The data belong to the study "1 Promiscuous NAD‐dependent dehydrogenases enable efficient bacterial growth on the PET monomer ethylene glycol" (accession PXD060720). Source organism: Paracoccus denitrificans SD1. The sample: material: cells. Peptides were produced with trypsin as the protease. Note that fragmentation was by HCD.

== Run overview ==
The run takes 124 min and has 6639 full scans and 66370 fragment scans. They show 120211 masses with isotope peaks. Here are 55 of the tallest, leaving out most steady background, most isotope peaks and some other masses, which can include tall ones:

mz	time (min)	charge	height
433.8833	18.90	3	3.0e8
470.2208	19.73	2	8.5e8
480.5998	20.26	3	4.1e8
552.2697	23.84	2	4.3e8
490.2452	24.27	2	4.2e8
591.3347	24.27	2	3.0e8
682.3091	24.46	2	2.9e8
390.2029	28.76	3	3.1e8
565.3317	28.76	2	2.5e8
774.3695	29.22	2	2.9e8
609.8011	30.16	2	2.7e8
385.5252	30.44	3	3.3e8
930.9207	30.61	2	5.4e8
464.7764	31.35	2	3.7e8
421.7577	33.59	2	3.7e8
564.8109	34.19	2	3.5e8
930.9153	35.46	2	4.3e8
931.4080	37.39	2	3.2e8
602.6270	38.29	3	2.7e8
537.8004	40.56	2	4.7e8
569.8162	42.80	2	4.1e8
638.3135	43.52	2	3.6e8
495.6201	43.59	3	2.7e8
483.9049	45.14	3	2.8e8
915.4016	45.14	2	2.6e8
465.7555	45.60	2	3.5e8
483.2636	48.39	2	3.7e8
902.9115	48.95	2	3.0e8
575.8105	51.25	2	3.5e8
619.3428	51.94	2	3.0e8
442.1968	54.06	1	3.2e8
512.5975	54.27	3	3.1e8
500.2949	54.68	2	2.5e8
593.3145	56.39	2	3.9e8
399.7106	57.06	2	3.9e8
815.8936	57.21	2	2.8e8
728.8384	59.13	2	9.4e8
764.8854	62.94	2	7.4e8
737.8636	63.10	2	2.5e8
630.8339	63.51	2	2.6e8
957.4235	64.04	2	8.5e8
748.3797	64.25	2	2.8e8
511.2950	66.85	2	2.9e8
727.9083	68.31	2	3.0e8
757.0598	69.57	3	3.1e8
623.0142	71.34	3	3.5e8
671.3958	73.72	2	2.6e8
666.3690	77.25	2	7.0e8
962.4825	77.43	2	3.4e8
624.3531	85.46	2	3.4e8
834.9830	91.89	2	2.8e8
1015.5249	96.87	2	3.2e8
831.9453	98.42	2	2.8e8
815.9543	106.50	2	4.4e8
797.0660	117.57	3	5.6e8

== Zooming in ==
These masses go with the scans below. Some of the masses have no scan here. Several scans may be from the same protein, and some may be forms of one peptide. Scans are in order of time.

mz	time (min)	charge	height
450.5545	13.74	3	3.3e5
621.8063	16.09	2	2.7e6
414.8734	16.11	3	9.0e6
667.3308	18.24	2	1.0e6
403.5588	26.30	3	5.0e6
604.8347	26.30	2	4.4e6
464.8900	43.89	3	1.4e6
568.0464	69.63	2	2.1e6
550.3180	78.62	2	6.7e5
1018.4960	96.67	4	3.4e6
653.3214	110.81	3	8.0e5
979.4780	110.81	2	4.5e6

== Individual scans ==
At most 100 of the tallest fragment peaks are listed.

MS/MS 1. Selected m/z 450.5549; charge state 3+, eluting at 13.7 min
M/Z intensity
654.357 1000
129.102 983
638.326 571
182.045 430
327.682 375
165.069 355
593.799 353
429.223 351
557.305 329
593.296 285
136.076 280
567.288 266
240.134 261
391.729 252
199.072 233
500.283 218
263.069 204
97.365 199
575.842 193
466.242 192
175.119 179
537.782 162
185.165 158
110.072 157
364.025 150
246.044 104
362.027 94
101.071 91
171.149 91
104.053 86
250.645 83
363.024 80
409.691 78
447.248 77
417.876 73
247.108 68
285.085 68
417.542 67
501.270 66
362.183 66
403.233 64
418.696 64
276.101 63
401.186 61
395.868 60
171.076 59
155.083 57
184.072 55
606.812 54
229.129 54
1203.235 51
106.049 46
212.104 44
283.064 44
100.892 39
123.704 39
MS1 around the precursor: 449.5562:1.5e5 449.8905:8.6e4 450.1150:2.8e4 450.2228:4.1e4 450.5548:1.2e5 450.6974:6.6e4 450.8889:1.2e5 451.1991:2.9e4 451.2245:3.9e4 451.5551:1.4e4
Marked peaks:
| m/z | ion |
|---|---|
| 101.071 | immonium Q |
| 104.053 | immonium M |
| 136.076 | immonium Y |
| 175.119 | y_1 |
| 212.104 | b_2-CH4SO |
| 250.645 | y_4(2+) |
| 276.101 | b_2 |
| 327.682 | y_6(2+) |
| 391.729 | y_7(2+) |
| 403.233 | y_3 |
| 429.223 | precursor-CH4SO(3+) |
| 447.248 | y_8-H2O(2+) |
| 500.283 | y_4 |
| 537.782 | y_9(2+) |
| 557.305 | y_5 |
| 593.296 | y_10-NH3(2+) |
| 593.799 | y_10-NH3(2+)+i |
| 654.357 | y_6 |
First choice: M[+15.9949]QYEKPGPVER
Certainty: very strong, 99%

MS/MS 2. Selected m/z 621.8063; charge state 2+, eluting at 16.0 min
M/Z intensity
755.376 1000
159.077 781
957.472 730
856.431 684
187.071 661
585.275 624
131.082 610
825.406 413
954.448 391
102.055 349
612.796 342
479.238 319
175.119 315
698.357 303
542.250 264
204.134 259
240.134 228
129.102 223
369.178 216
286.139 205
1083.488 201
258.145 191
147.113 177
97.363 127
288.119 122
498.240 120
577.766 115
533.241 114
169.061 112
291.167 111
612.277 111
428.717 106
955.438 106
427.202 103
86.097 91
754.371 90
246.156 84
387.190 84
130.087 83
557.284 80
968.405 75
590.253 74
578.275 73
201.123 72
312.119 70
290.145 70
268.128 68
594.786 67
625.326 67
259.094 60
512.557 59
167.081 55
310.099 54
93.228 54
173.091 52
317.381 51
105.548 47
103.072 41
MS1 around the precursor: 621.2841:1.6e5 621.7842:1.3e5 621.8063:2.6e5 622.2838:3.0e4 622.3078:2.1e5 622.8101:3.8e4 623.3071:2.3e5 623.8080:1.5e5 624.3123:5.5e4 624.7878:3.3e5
Marked peaks:
| m/z | ion |
|---|---|
| 86.097 | immonium L/I |
| 102.055 | a_1 |
| 159.077 | a_2 |
| 169.061 | b_2-H2O |
| 175.119 | y_1 |
| 187.071 | b_2 |
| 201.123 | internal-VT |
| 258.145 | a_3 |
| 268.128 | b_3-H2O |
| 286.139 | b_3 |
| 290.145 | y_2 |
| 369.178 | b_4-H2O |
| 387.190 | b_4 |
| 427.202 | y_3 |
| 428.717 | y_8(2+) |
| 479.238 | y_9(2+) |
| 498.240 | y_4 |
| 557.284 | y_11(2+) |
| 585.275 | y_5 |
| 612.796 | precursor-H2O(2+) |
| 698.357 | y_6 |
| 755.376 | y_7 |
| 856.431 | y_8 |
| 957.472 | y_9 |
First choice: EGVTTGISAHDR
Certainty: very strong, 99%

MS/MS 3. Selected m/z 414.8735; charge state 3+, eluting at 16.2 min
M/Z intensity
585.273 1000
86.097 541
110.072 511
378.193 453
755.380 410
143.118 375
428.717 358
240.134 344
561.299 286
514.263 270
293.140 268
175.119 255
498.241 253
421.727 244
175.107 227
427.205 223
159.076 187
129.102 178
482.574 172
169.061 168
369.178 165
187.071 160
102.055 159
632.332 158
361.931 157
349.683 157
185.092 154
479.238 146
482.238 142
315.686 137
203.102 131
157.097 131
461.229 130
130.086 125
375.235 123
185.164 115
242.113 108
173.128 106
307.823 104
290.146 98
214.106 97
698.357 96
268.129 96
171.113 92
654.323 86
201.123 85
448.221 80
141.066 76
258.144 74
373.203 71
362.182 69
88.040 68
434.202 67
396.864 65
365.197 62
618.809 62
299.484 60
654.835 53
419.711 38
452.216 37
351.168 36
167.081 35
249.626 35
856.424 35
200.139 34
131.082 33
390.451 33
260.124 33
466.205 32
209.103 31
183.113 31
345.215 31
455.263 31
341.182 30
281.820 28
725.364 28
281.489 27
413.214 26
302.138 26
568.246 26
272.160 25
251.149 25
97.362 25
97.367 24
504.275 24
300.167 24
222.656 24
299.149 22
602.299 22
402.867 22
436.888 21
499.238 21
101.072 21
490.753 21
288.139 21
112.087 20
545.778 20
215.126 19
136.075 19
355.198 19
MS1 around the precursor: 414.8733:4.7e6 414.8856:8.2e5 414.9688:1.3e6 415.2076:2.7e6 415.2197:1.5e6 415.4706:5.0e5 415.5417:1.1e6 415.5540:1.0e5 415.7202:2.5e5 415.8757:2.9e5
Same neutral mass as scan 2, at another charge and at about the same time. The peaks in common include that scan's y_3, y_4, y_5, y_6, y_7, y_8, y_8(2+) and y_9(2+).
Marked peaks:
| m/z | ion |
|---|---|
| 86.097 | immonium L/I |
| 88.040 | immonium D |
| 102.055 | a_1 |
| 110.072 | immonium H |
| 112.087 | immonium R-NH3 |
| 129.102 | internal-GV-CO |
| 143.118 | internal-GI-CO |
| 157.097 | internal-GV |
| 159.076 | a_2 |
| 169.061 | b_2-H2O |
| 171.113 | internal-GI |
| 173.128 | internal-VT-CO |
| 175.107 | internal-TT-CO |
| 175.119 | y_1 |
| 183.113 | internal-VT-H2O |
| 185.092 | internal-TT-H2O |
| 187.071 | b_2 |
| 201.123 | internal-VT |
| 203.102 | internal-TT |
| 209.103 | internal-AH |
| 214.106 | y_3(2+) |
| 242.113 | internal-TTG-H2O |
| 249.626 | y_4(2+) |
| 258.144 | a_3 |
| 260.124 | internal-TTG |
| 268.129 | b_3-H2O |
| 272.160 | internal-TGI |
| 290.146 | y_2 |
| 293.140 | y_5(2+) |
| 349.683 | y_6(2+) |
| 369.178 | b_4-H2O |
| 378.193 | y_7(2+) |
| 419.711 | y_8-H2O(2+) |
| 427.205 | y_3 |
| 428.717 | y_8(2+) |
| 479.238 | y_9(2+) |
| 498.241 | y_4 |
| 568.246 | y_5-NH3 |
| 585.273 | y_5 |
| 698.357 | y_6 |
| 755.380 | y_7 |
| 856.424 | y_8 |
First choice: EGVTTGISAHDR
Certainty: very strong, 99%

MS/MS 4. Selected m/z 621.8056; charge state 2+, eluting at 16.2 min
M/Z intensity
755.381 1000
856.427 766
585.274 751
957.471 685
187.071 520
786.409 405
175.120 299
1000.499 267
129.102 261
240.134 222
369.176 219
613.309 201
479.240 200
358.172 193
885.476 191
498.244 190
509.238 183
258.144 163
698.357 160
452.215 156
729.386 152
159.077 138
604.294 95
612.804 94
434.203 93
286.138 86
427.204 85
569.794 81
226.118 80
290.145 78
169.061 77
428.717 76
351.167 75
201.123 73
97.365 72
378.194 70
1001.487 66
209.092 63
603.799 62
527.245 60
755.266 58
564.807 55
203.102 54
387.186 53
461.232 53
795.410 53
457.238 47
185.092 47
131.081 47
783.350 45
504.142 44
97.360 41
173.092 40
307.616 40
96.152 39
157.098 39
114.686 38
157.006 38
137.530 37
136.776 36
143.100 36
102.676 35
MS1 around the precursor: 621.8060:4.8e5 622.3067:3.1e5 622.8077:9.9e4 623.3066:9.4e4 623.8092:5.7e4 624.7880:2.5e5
The same precursor as scan 2 and at about the same time. The peaks in common include scan 2's y_4, y_5, y_6, y_7, y_8, y_8(2+), y_9 and y_9(2+).
Marked peaks:
| m/z | ion |
|---|---|
| 129.102 | internal-GV-CO |
| 157.098 | internal-GV |
| 159.077 | a_2 |
| 169.061 | b_2-H2O |
| 175.120 | y_1 |
| 185.092 | internal-TT-H2O |
| 187.071 | b_2 |
| 201.123 | internal-VT |
| 203.102 | internal-TT |
| 258.144 | a_3 |
| 286.138 | b_3 |
| 290.145 | y_2 |
| 369.176 | b_4-H2O |
| 378.194 | y_7(2+) |
| 387.186 | b_4 |
| 427.204 | y_3 |
| 428.717 | y_8(2+) |
| 479.240 | y_9(2+) |
| 498.244 | y_4 |
| 527.245 | b_6-H2O |
| 585.274 | y_5 |
| 612.804 | precursor-H2O(2+) |
| 698.357 | y_6 |
| 755.381 | y_7 |
| 856.427 | y_8 |
| 957.471 | y_9 |
First choice: EGVTTGISAHDR
Certainty: very strong, 99%

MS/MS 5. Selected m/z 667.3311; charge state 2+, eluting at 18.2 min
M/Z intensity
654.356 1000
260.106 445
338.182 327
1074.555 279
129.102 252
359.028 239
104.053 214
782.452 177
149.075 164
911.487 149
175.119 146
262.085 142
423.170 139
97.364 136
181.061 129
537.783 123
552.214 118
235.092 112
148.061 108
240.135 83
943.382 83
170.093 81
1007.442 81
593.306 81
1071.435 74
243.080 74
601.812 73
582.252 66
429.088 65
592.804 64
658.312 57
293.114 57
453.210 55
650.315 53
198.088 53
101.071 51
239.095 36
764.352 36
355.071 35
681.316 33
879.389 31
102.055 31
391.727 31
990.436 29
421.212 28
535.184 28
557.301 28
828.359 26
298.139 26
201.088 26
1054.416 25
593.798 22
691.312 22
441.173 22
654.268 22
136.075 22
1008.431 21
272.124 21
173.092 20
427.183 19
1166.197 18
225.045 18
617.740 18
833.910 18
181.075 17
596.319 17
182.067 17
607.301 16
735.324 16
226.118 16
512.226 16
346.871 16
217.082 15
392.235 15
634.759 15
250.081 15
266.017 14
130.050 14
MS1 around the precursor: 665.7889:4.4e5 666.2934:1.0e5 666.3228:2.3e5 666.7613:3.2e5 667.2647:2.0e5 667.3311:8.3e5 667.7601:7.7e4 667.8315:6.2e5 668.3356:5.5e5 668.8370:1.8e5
Compared with scan 1, the neutral mass is about 16.00 Da lighter. Shared peaks include scan 1's y_1, y_5, y_6, y_7(2+) and y_9(2+). Moved by the same mass: that scan's b_2 to 260.106.
Marked peaks:
| m/z | ion |
|---|---|
| 101.071 | immonium Q |
| 102.055 | immonium E |
| 104.053 | immonium M |
| 136.075 | immonium Y |
| 175.119 | y_1 |
| 243.080 | b_2-NH3 |
| 260.106 | b_2 |
| 293.114 | internal-YE |
| 391.727 | y_7(2+) |
| 423.170 | b_3 |
| 535.184 | b_4-NH3 |
| 537.783 | y_9(2+) |
| 552.214 | b_4 |
| 557.301 | y_5 |
| 592.804 | y_10-H2O(2+) |
| 593.306 | y_10-H2O(2+)+i |
| 601.812 | y_10(2+) |
| 654.356 | y_6 |
| 782.452 | y_7 |
| 911.487 | y_8 |
| 1074.555 | y_9 |
First choice: MQYEKPGPVER
Certainty: very strong, 99%

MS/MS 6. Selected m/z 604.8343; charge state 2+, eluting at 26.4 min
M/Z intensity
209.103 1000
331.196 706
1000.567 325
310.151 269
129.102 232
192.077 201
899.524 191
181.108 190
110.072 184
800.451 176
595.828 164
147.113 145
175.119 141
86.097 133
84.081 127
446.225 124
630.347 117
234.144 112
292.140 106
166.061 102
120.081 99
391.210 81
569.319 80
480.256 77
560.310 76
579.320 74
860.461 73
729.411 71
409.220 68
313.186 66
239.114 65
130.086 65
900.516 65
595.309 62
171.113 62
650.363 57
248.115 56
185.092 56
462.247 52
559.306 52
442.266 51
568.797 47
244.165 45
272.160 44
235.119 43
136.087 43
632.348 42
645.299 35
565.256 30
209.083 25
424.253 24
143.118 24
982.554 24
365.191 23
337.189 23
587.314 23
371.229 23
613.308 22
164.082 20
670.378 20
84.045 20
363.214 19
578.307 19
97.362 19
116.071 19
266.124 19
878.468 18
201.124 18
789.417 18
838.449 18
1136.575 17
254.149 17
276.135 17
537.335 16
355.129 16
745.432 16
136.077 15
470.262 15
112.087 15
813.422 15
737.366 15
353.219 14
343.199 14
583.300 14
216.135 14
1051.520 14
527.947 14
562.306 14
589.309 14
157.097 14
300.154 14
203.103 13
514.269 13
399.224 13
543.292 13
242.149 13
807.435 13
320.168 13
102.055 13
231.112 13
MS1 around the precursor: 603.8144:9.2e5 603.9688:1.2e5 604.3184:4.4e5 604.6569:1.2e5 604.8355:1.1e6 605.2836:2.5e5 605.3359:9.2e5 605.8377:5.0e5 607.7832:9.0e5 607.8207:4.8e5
Marked peaks:
| m/z | ion |
|---|---|
| 84.081 | immonium K-NH3 |
| 86.097 | immonium L/I |
| 110.072 | immonium H |
| 129.102 | y_1-H2O |
| 130.086 | y_1-NH3 |
| 143.118 | internal-VA-CO |
| 147.113 | y_1 |
| 157.097 | internal-PS-CO |
| 171.113 | internal-VA |
| 181.108 | a_2 |
| 185.092 | internal-PS |
| 201.124 | internal-TV |
| 209.103 | b_2 |
| 216.135 | y_2-H2O |
| 234.144 | y_2 |
| 239.114 | internal-HT |
| 242.149 | internal-AVA |
| 254.149 | internal-TVA-H2O |
| 272.160 | internal-TVA |
| 292.140 | b_3-H2O |
| 300.154 | internal-AID |
| 310.151 | b_3 |
| 313.186 | y_3-H2O |
| 331.196 | y_3 |
| 371.229 | internal-TVAV |
| 391.210 | b_4-H2O |
| 399.224 | internal-VAID |
| 409.220 | b_4 |
| 446.225 | y_4 |
| 462.247 | b_5-H2O |
| 480.256 | b_5 |
| 559.306 | y_5 |
| 560.310 | y_11-H2O(2+) |
| 569.319 | y_11(2+) |
| 579.320 | b_6 |
| 595.828 | precursor-H2O(2+) |
| 630.347 | y_6 |
| 632.348 | b_7-H2O |
| 650.363 | b_7 |
| 729.411 | y_7 |
| 745.432 | b_8-H2O |
| 800.451 | y_8 |
| 860.461 | b_9-H2O |
| 878.468 | b_9 |
| 899.524 | y_9 |
| 982.554 | y_10-H2O |
| 1000.567 | y_10 |
First choice: AHTVAVAIDPSK
Certainty: very strong, 99%

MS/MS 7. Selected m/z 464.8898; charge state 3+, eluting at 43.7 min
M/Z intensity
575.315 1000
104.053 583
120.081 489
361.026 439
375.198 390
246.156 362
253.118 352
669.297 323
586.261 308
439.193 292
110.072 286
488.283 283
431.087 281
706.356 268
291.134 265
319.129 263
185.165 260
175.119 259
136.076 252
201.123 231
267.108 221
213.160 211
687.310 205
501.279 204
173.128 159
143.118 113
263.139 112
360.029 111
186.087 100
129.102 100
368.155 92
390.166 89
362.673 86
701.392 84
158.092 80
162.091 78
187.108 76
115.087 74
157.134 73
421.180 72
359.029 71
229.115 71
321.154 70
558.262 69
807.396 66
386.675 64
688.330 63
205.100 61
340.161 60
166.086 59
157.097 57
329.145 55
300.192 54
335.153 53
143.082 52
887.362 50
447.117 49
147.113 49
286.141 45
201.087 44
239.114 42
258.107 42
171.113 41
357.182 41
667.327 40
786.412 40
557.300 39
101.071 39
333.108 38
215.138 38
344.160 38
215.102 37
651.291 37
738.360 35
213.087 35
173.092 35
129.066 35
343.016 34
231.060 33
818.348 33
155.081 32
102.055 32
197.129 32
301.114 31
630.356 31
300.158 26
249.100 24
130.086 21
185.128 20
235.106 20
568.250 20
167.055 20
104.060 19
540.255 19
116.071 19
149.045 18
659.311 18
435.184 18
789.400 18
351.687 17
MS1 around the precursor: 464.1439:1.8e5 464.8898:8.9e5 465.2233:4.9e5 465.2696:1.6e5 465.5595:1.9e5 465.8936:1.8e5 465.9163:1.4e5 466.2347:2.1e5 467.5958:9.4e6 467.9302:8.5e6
Marked peaks:
| m/z | ion |
|---|---|
| 102.055 | immonium E |
| 104.053 | immonium M |
| 110.072 | immonium H |
| 120.081 | immonium F |
| 155.081 | internal-TA-H2O |
| 158.092 | y_1-NH3 |
| 173.092 | internal-TA |
| 173.128 | internal-SI-CO |
| 175.119 | y_1 |
| 201.087 | internal-EA |
| 201.123 | internal-SI |
| 239.114 | a_2 |
| 246.156 | y_2 |
| 249.100 | b_2-H2O |
| 267.108 | b_2 |
| 335.153 | b_6-H2O(2+) |
| 340.161 | a_3 |
| 344.160 | b_6(2+) |
| 368.155 | b_3 |
| 375.198 | y_3 |
| 421.180 | b_4-H2O |
| 439.193 | b_4 |
| 488.283 | y_4 |
| 557.300 | y_5-H2O |
| 568.250 | b_5-H2O |
| 575.315 | y_5 |
| 586.261 | b_5 |
| 659.311 | a_6 |
| 669.297 | b_6-H2O |
| 687.310 | b_6 |
| 706.356 | y_6 |
| 807.396 | y_7 |
| 818.348 | b_7 |
First choice: HETAFTMSIEAR
Certainty: very strong, 99%

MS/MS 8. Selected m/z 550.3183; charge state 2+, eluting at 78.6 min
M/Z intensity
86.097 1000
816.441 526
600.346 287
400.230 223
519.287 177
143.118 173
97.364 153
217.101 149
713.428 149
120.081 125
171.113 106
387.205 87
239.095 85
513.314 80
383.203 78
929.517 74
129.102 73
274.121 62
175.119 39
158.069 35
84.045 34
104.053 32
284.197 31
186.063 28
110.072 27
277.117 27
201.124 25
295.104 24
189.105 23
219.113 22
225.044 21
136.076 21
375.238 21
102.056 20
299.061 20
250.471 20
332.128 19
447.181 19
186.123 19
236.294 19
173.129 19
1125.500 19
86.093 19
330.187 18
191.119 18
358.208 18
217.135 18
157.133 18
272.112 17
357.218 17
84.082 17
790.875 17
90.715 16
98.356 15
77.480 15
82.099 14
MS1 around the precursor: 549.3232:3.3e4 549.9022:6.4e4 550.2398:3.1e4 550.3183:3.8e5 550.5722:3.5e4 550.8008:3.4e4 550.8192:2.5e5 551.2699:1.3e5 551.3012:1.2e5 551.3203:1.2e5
Marked peaks:
| m/z | ion |
|---|---|
| 86.097 | immonium L/I |
| 143.118 | a_2 |
| 171.113 | b_2 |
| 173.129 | internal-LS-CO |
| 175.119 | y_1 |
| 189.105 | internal-IC-CO |
| 201.124 | internal-LS |
| 217.101 | internal-IC |
| 284.197 | b_3 |
| 330.187 | internal-LIC |
| 357.218 | y_7(2+) |
| 383.203 | y_4-NH3 |
| 387.205 | b_4 |
| 400.230 | y_4 |
| 513.314 | y_5 |
| 600.346 | y_6 |
| 713.428 | y_7 |
| 816.441 | y_8 |
| 929.517 | y_9 |
First choice: GLICLSLPGAR
Certainty: strong, 90%

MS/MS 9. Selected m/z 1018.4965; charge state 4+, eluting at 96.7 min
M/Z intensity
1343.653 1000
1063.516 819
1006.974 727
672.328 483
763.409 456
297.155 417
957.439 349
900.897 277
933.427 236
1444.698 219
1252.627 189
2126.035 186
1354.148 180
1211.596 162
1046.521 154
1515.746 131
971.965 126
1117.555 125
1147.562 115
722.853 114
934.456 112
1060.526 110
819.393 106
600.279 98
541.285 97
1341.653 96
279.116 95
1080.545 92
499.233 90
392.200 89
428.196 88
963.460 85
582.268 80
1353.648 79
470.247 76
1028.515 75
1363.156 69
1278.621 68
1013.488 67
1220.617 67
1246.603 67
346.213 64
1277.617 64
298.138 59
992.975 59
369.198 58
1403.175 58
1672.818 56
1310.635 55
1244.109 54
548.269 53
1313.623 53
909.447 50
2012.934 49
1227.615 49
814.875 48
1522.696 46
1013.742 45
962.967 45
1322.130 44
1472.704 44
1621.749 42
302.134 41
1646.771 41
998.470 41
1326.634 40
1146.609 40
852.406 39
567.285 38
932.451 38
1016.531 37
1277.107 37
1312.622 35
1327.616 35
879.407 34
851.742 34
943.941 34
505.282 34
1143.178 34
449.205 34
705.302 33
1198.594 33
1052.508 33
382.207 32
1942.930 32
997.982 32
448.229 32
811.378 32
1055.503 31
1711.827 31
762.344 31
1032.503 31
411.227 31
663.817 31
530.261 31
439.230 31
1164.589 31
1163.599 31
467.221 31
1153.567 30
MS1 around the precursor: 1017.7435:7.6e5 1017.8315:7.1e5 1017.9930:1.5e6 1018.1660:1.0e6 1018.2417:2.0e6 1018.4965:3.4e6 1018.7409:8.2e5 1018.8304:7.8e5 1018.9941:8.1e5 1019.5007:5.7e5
Marked peaks:
| m/z | ion |
|---|---|
| 279.116 | b_2 |
| 297.155 | internal-PAQ |
| 298.138 | internal-PEA |
| 369.198 | y_3 |
| 392.200 | b_3 |
| 411.227 | internal-PEAI |
| 428.196 | internal-PAQM |
| 467.221 | y_8(2+) |
| 470.247 | y_4 |
| 499.233 | internal-PAQMA |
| 505.282 | b_4 |
| 541.285 | y_5 |
| 600.279 | internal-PAQMAT |
| 663.817 | y_12-NH3(2+) |
| 672.328 | y_6 |
| 722.853 | y_13(2+) |
| 814.875 | b_13(2+) |
| 819.393 | y_7 |
| 851.742 | b_22(3+) |
| 879.407 | y_16-NH3(2+) |
| 900.897 | b_15(2+) |
| 933.427 | y_8 |
| 957.439 | b_16(2+) |
| 962.967 | y_18-H2O(2+) |
| 963.460 | y_18-NH3(2+) |
| 971.965 | y_18(2+) |
| 997.982 | b_17-H2O(2+) |
| 998.470 | b_17-NH3(2+) |
| 1006.974 | b_17(2+) |
| 1013.488 | precursor-NH3(4+) |
| 1013.742 | precursor-NH3(4+)+i |
| 1028.515 | y_19(2+) |
| 1046.521 | y_9 |
| 1063.516 | b_18(2+) |
| 1117.555 | y_10 |
| 1147.562 | b_20(2+) |
| 1211.596 | b_21(2+) |
| 1220.617 | y_23(2+) |
| 1246.603 | y_11 |
| 1277.107 | b_22(2+) |
| 1277.617 | b_22(2+)+i |
| 1312.622 | b_23(2+) |
| 1326.634 | y_12-NH3 |
| 1343.653 | y_12 |
| 1354.148 | b_24-H2O(2+) |
| 1363.156 | b_24(2+) |
| 1403.175 | b_25-NH3(2+) |
| 1444.698 | y_13 |
| 1515.746 | y_14 |
| 1646.771 | y_15 |
| 1942.930 | y_18 |
| 2012.934 | b_17 |
| 2126.035 | b_18 |
First choice: MFILVDHEDRENEGDLVIPAQMATPEAINFMATHGR with an M+3 precursor
Certainty: very strong, 99%

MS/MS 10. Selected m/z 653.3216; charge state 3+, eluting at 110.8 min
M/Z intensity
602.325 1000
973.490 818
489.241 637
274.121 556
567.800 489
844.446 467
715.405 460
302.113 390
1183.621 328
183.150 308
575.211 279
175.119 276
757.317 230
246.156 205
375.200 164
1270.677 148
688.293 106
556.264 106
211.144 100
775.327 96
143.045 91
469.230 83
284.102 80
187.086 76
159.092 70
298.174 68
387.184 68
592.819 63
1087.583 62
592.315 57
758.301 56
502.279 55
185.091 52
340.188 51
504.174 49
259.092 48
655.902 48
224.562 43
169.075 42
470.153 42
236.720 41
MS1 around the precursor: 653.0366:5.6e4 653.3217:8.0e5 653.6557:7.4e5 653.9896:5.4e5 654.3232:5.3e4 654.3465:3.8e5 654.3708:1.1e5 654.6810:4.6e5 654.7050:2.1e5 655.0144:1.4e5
Marked peaks:
| m/z | ion |
|---|---|
| 159.092 | immonium W |
| 175.119 | y_1 |
| 183.150 | internal-PI-CO |
| 185.091 | internal-SP |
| 211.144 | internal-PI |
| 246.156 | y_2 |
| 259.092 | internal-EE |
| 274.121 | a_2 |
| 284.102 | b_2-H2O |
| 298.174 | internal-ISP |
| 302.113 | b_2 |
| 340.188 | internal-PIE |
| 375.200 | y_3 |
| 387.184 | internal-SDAI |
| 469.230 | internal-PIEE |
| 489.241 | y_4 |
| 504.174 | b_4 |
| 575.211 | b_5 |
| 592.315 | y_10(2+) |
| 592.819 | y_10(2+)+i |
| 602.325 | y_5 |
| 688.293 | b_6 |
| 715.405 | y_6 |
| 757.317 | b_7-H2O |
| 775.327 | b_7 |
| 844.446 | y_7 |
| 973.490 | y_8 |
| 1183.621 | y_10 |
| 1270.677 | y_11 |
First choice: DWSDAISPIEEIINEAR
Certainty: very strong, 99%

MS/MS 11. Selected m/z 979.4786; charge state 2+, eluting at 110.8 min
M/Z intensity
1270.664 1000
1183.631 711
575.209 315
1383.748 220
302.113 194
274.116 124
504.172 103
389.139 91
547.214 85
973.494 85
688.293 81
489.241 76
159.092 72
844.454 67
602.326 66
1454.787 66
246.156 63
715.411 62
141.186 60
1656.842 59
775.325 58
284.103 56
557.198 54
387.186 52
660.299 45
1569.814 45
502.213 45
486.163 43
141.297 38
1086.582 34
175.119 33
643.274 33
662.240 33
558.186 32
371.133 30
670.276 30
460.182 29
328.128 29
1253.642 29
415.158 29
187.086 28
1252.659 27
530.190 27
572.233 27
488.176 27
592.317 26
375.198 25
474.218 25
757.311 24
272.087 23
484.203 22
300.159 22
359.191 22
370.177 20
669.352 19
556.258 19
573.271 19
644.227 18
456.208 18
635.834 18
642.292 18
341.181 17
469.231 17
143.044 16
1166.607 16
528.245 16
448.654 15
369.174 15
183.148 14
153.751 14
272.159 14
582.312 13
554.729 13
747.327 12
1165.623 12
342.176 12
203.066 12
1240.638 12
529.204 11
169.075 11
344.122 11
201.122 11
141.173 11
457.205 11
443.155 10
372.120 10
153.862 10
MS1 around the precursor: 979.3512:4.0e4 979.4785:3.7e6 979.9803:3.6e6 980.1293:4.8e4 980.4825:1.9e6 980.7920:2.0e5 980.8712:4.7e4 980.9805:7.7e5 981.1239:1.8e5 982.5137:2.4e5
The same neutral mass as scan 10, in a different charge state and at about the same time. The peaks in common include that scan's y_4, y_5, y_6, y_7, y_8, y_10, y_10(2+) and y_11.
Marked peaks:
| m/z | ion |
|---|---|
| 159.092 | immonium W |
| 175.119 | y_1 |
| 201.122 | internal-IS |
| 203.066 | internal-SD |
| 246.156 | y_2 |
| 272.159 | internal-AIS |
| 274.116 | a_2 |
| 284.103 | b_2-H2O |
| 302.113 | b_2 |
| 371.133 | b_3-H2O |
| 375.198 | y_3 |
| 387.186 | internal-SDAI |
| 460.182 | internal-WSDA |
| 469.231 | internal-PIEE |
| 486.163 | b_4-H2O |
| 489.241 | y_4 |
| 504.172 | b_4 |
| 547.214 | a_5 |
| 557.198 | b_5-H2O |
| 575.209 | b_5 |
| 582.312 | internal-PIEEI |
| 592.317 | y_10(2+) |
| 602.326 | y_5 |
| 635.834 | y_11(2+) |
| 660.299 | a_6 |
| 688.293 | b_6 |
| 715.411 | y_6 |
| 747.327 | a_7 |
| 757.311 | b_7-H2O |
| 775.325 | b_7 |
| 844.454 | y_7 |
| 973.494 | y_8 |
| 1086.582 | y_9 |
| 1165.623 | y_10-H2O |
| 1166.607 | y_10-NH3 |
| 1183.631 | y_10 |
| 1252.659 | y_11-H2O |
| 1253.642 | y_11-NH3 |
| 1270.664 | y_11 |
| 1383.748 | y_12 |
| 1454.787 | y_13 |
| 1569.814 | y_14 |
| 1656.842 | y_15 |
First choice: DWSDAISPIEEIINEAR
Certainty: very strong, 99%

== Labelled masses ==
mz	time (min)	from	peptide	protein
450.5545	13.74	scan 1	M[+15.9949]QYEKPGPVER	ribB
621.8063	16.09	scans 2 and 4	EGVTTGISAHDR	ribB
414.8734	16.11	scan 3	EGVTTGISAHDR	ribB
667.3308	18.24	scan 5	MQYEKPGPVER	ribB
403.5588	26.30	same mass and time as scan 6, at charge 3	AHTVAVAIDPSK	ribB
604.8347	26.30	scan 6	AHTVAVAIDPSK	ribB
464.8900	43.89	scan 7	HETAFTMSIEAR	ribB
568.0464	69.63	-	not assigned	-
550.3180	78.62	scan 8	GLICLSLPGAR	ribB
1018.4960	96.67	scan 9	MFILVDHEDRENEGDLVIPAQMATPEAINFMATHGR with an M+3 precursor	ribB
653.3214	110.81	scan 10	DWSDAISPIEEIINEAR	ribB
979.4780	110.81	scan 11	DWSDAISPIEEIINEAR	ribB

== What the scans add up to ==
- Scans 1, 2, 3, 4, 5, 6, 7, 8, 9, 10 and 11: 7 peptides of 3,4-dihydroxy-2-butanone 4-phosphate synthase (ribB, A1B2B1). These scans cover residues 1-28, 32-78 and 95-130 of its 372 residues.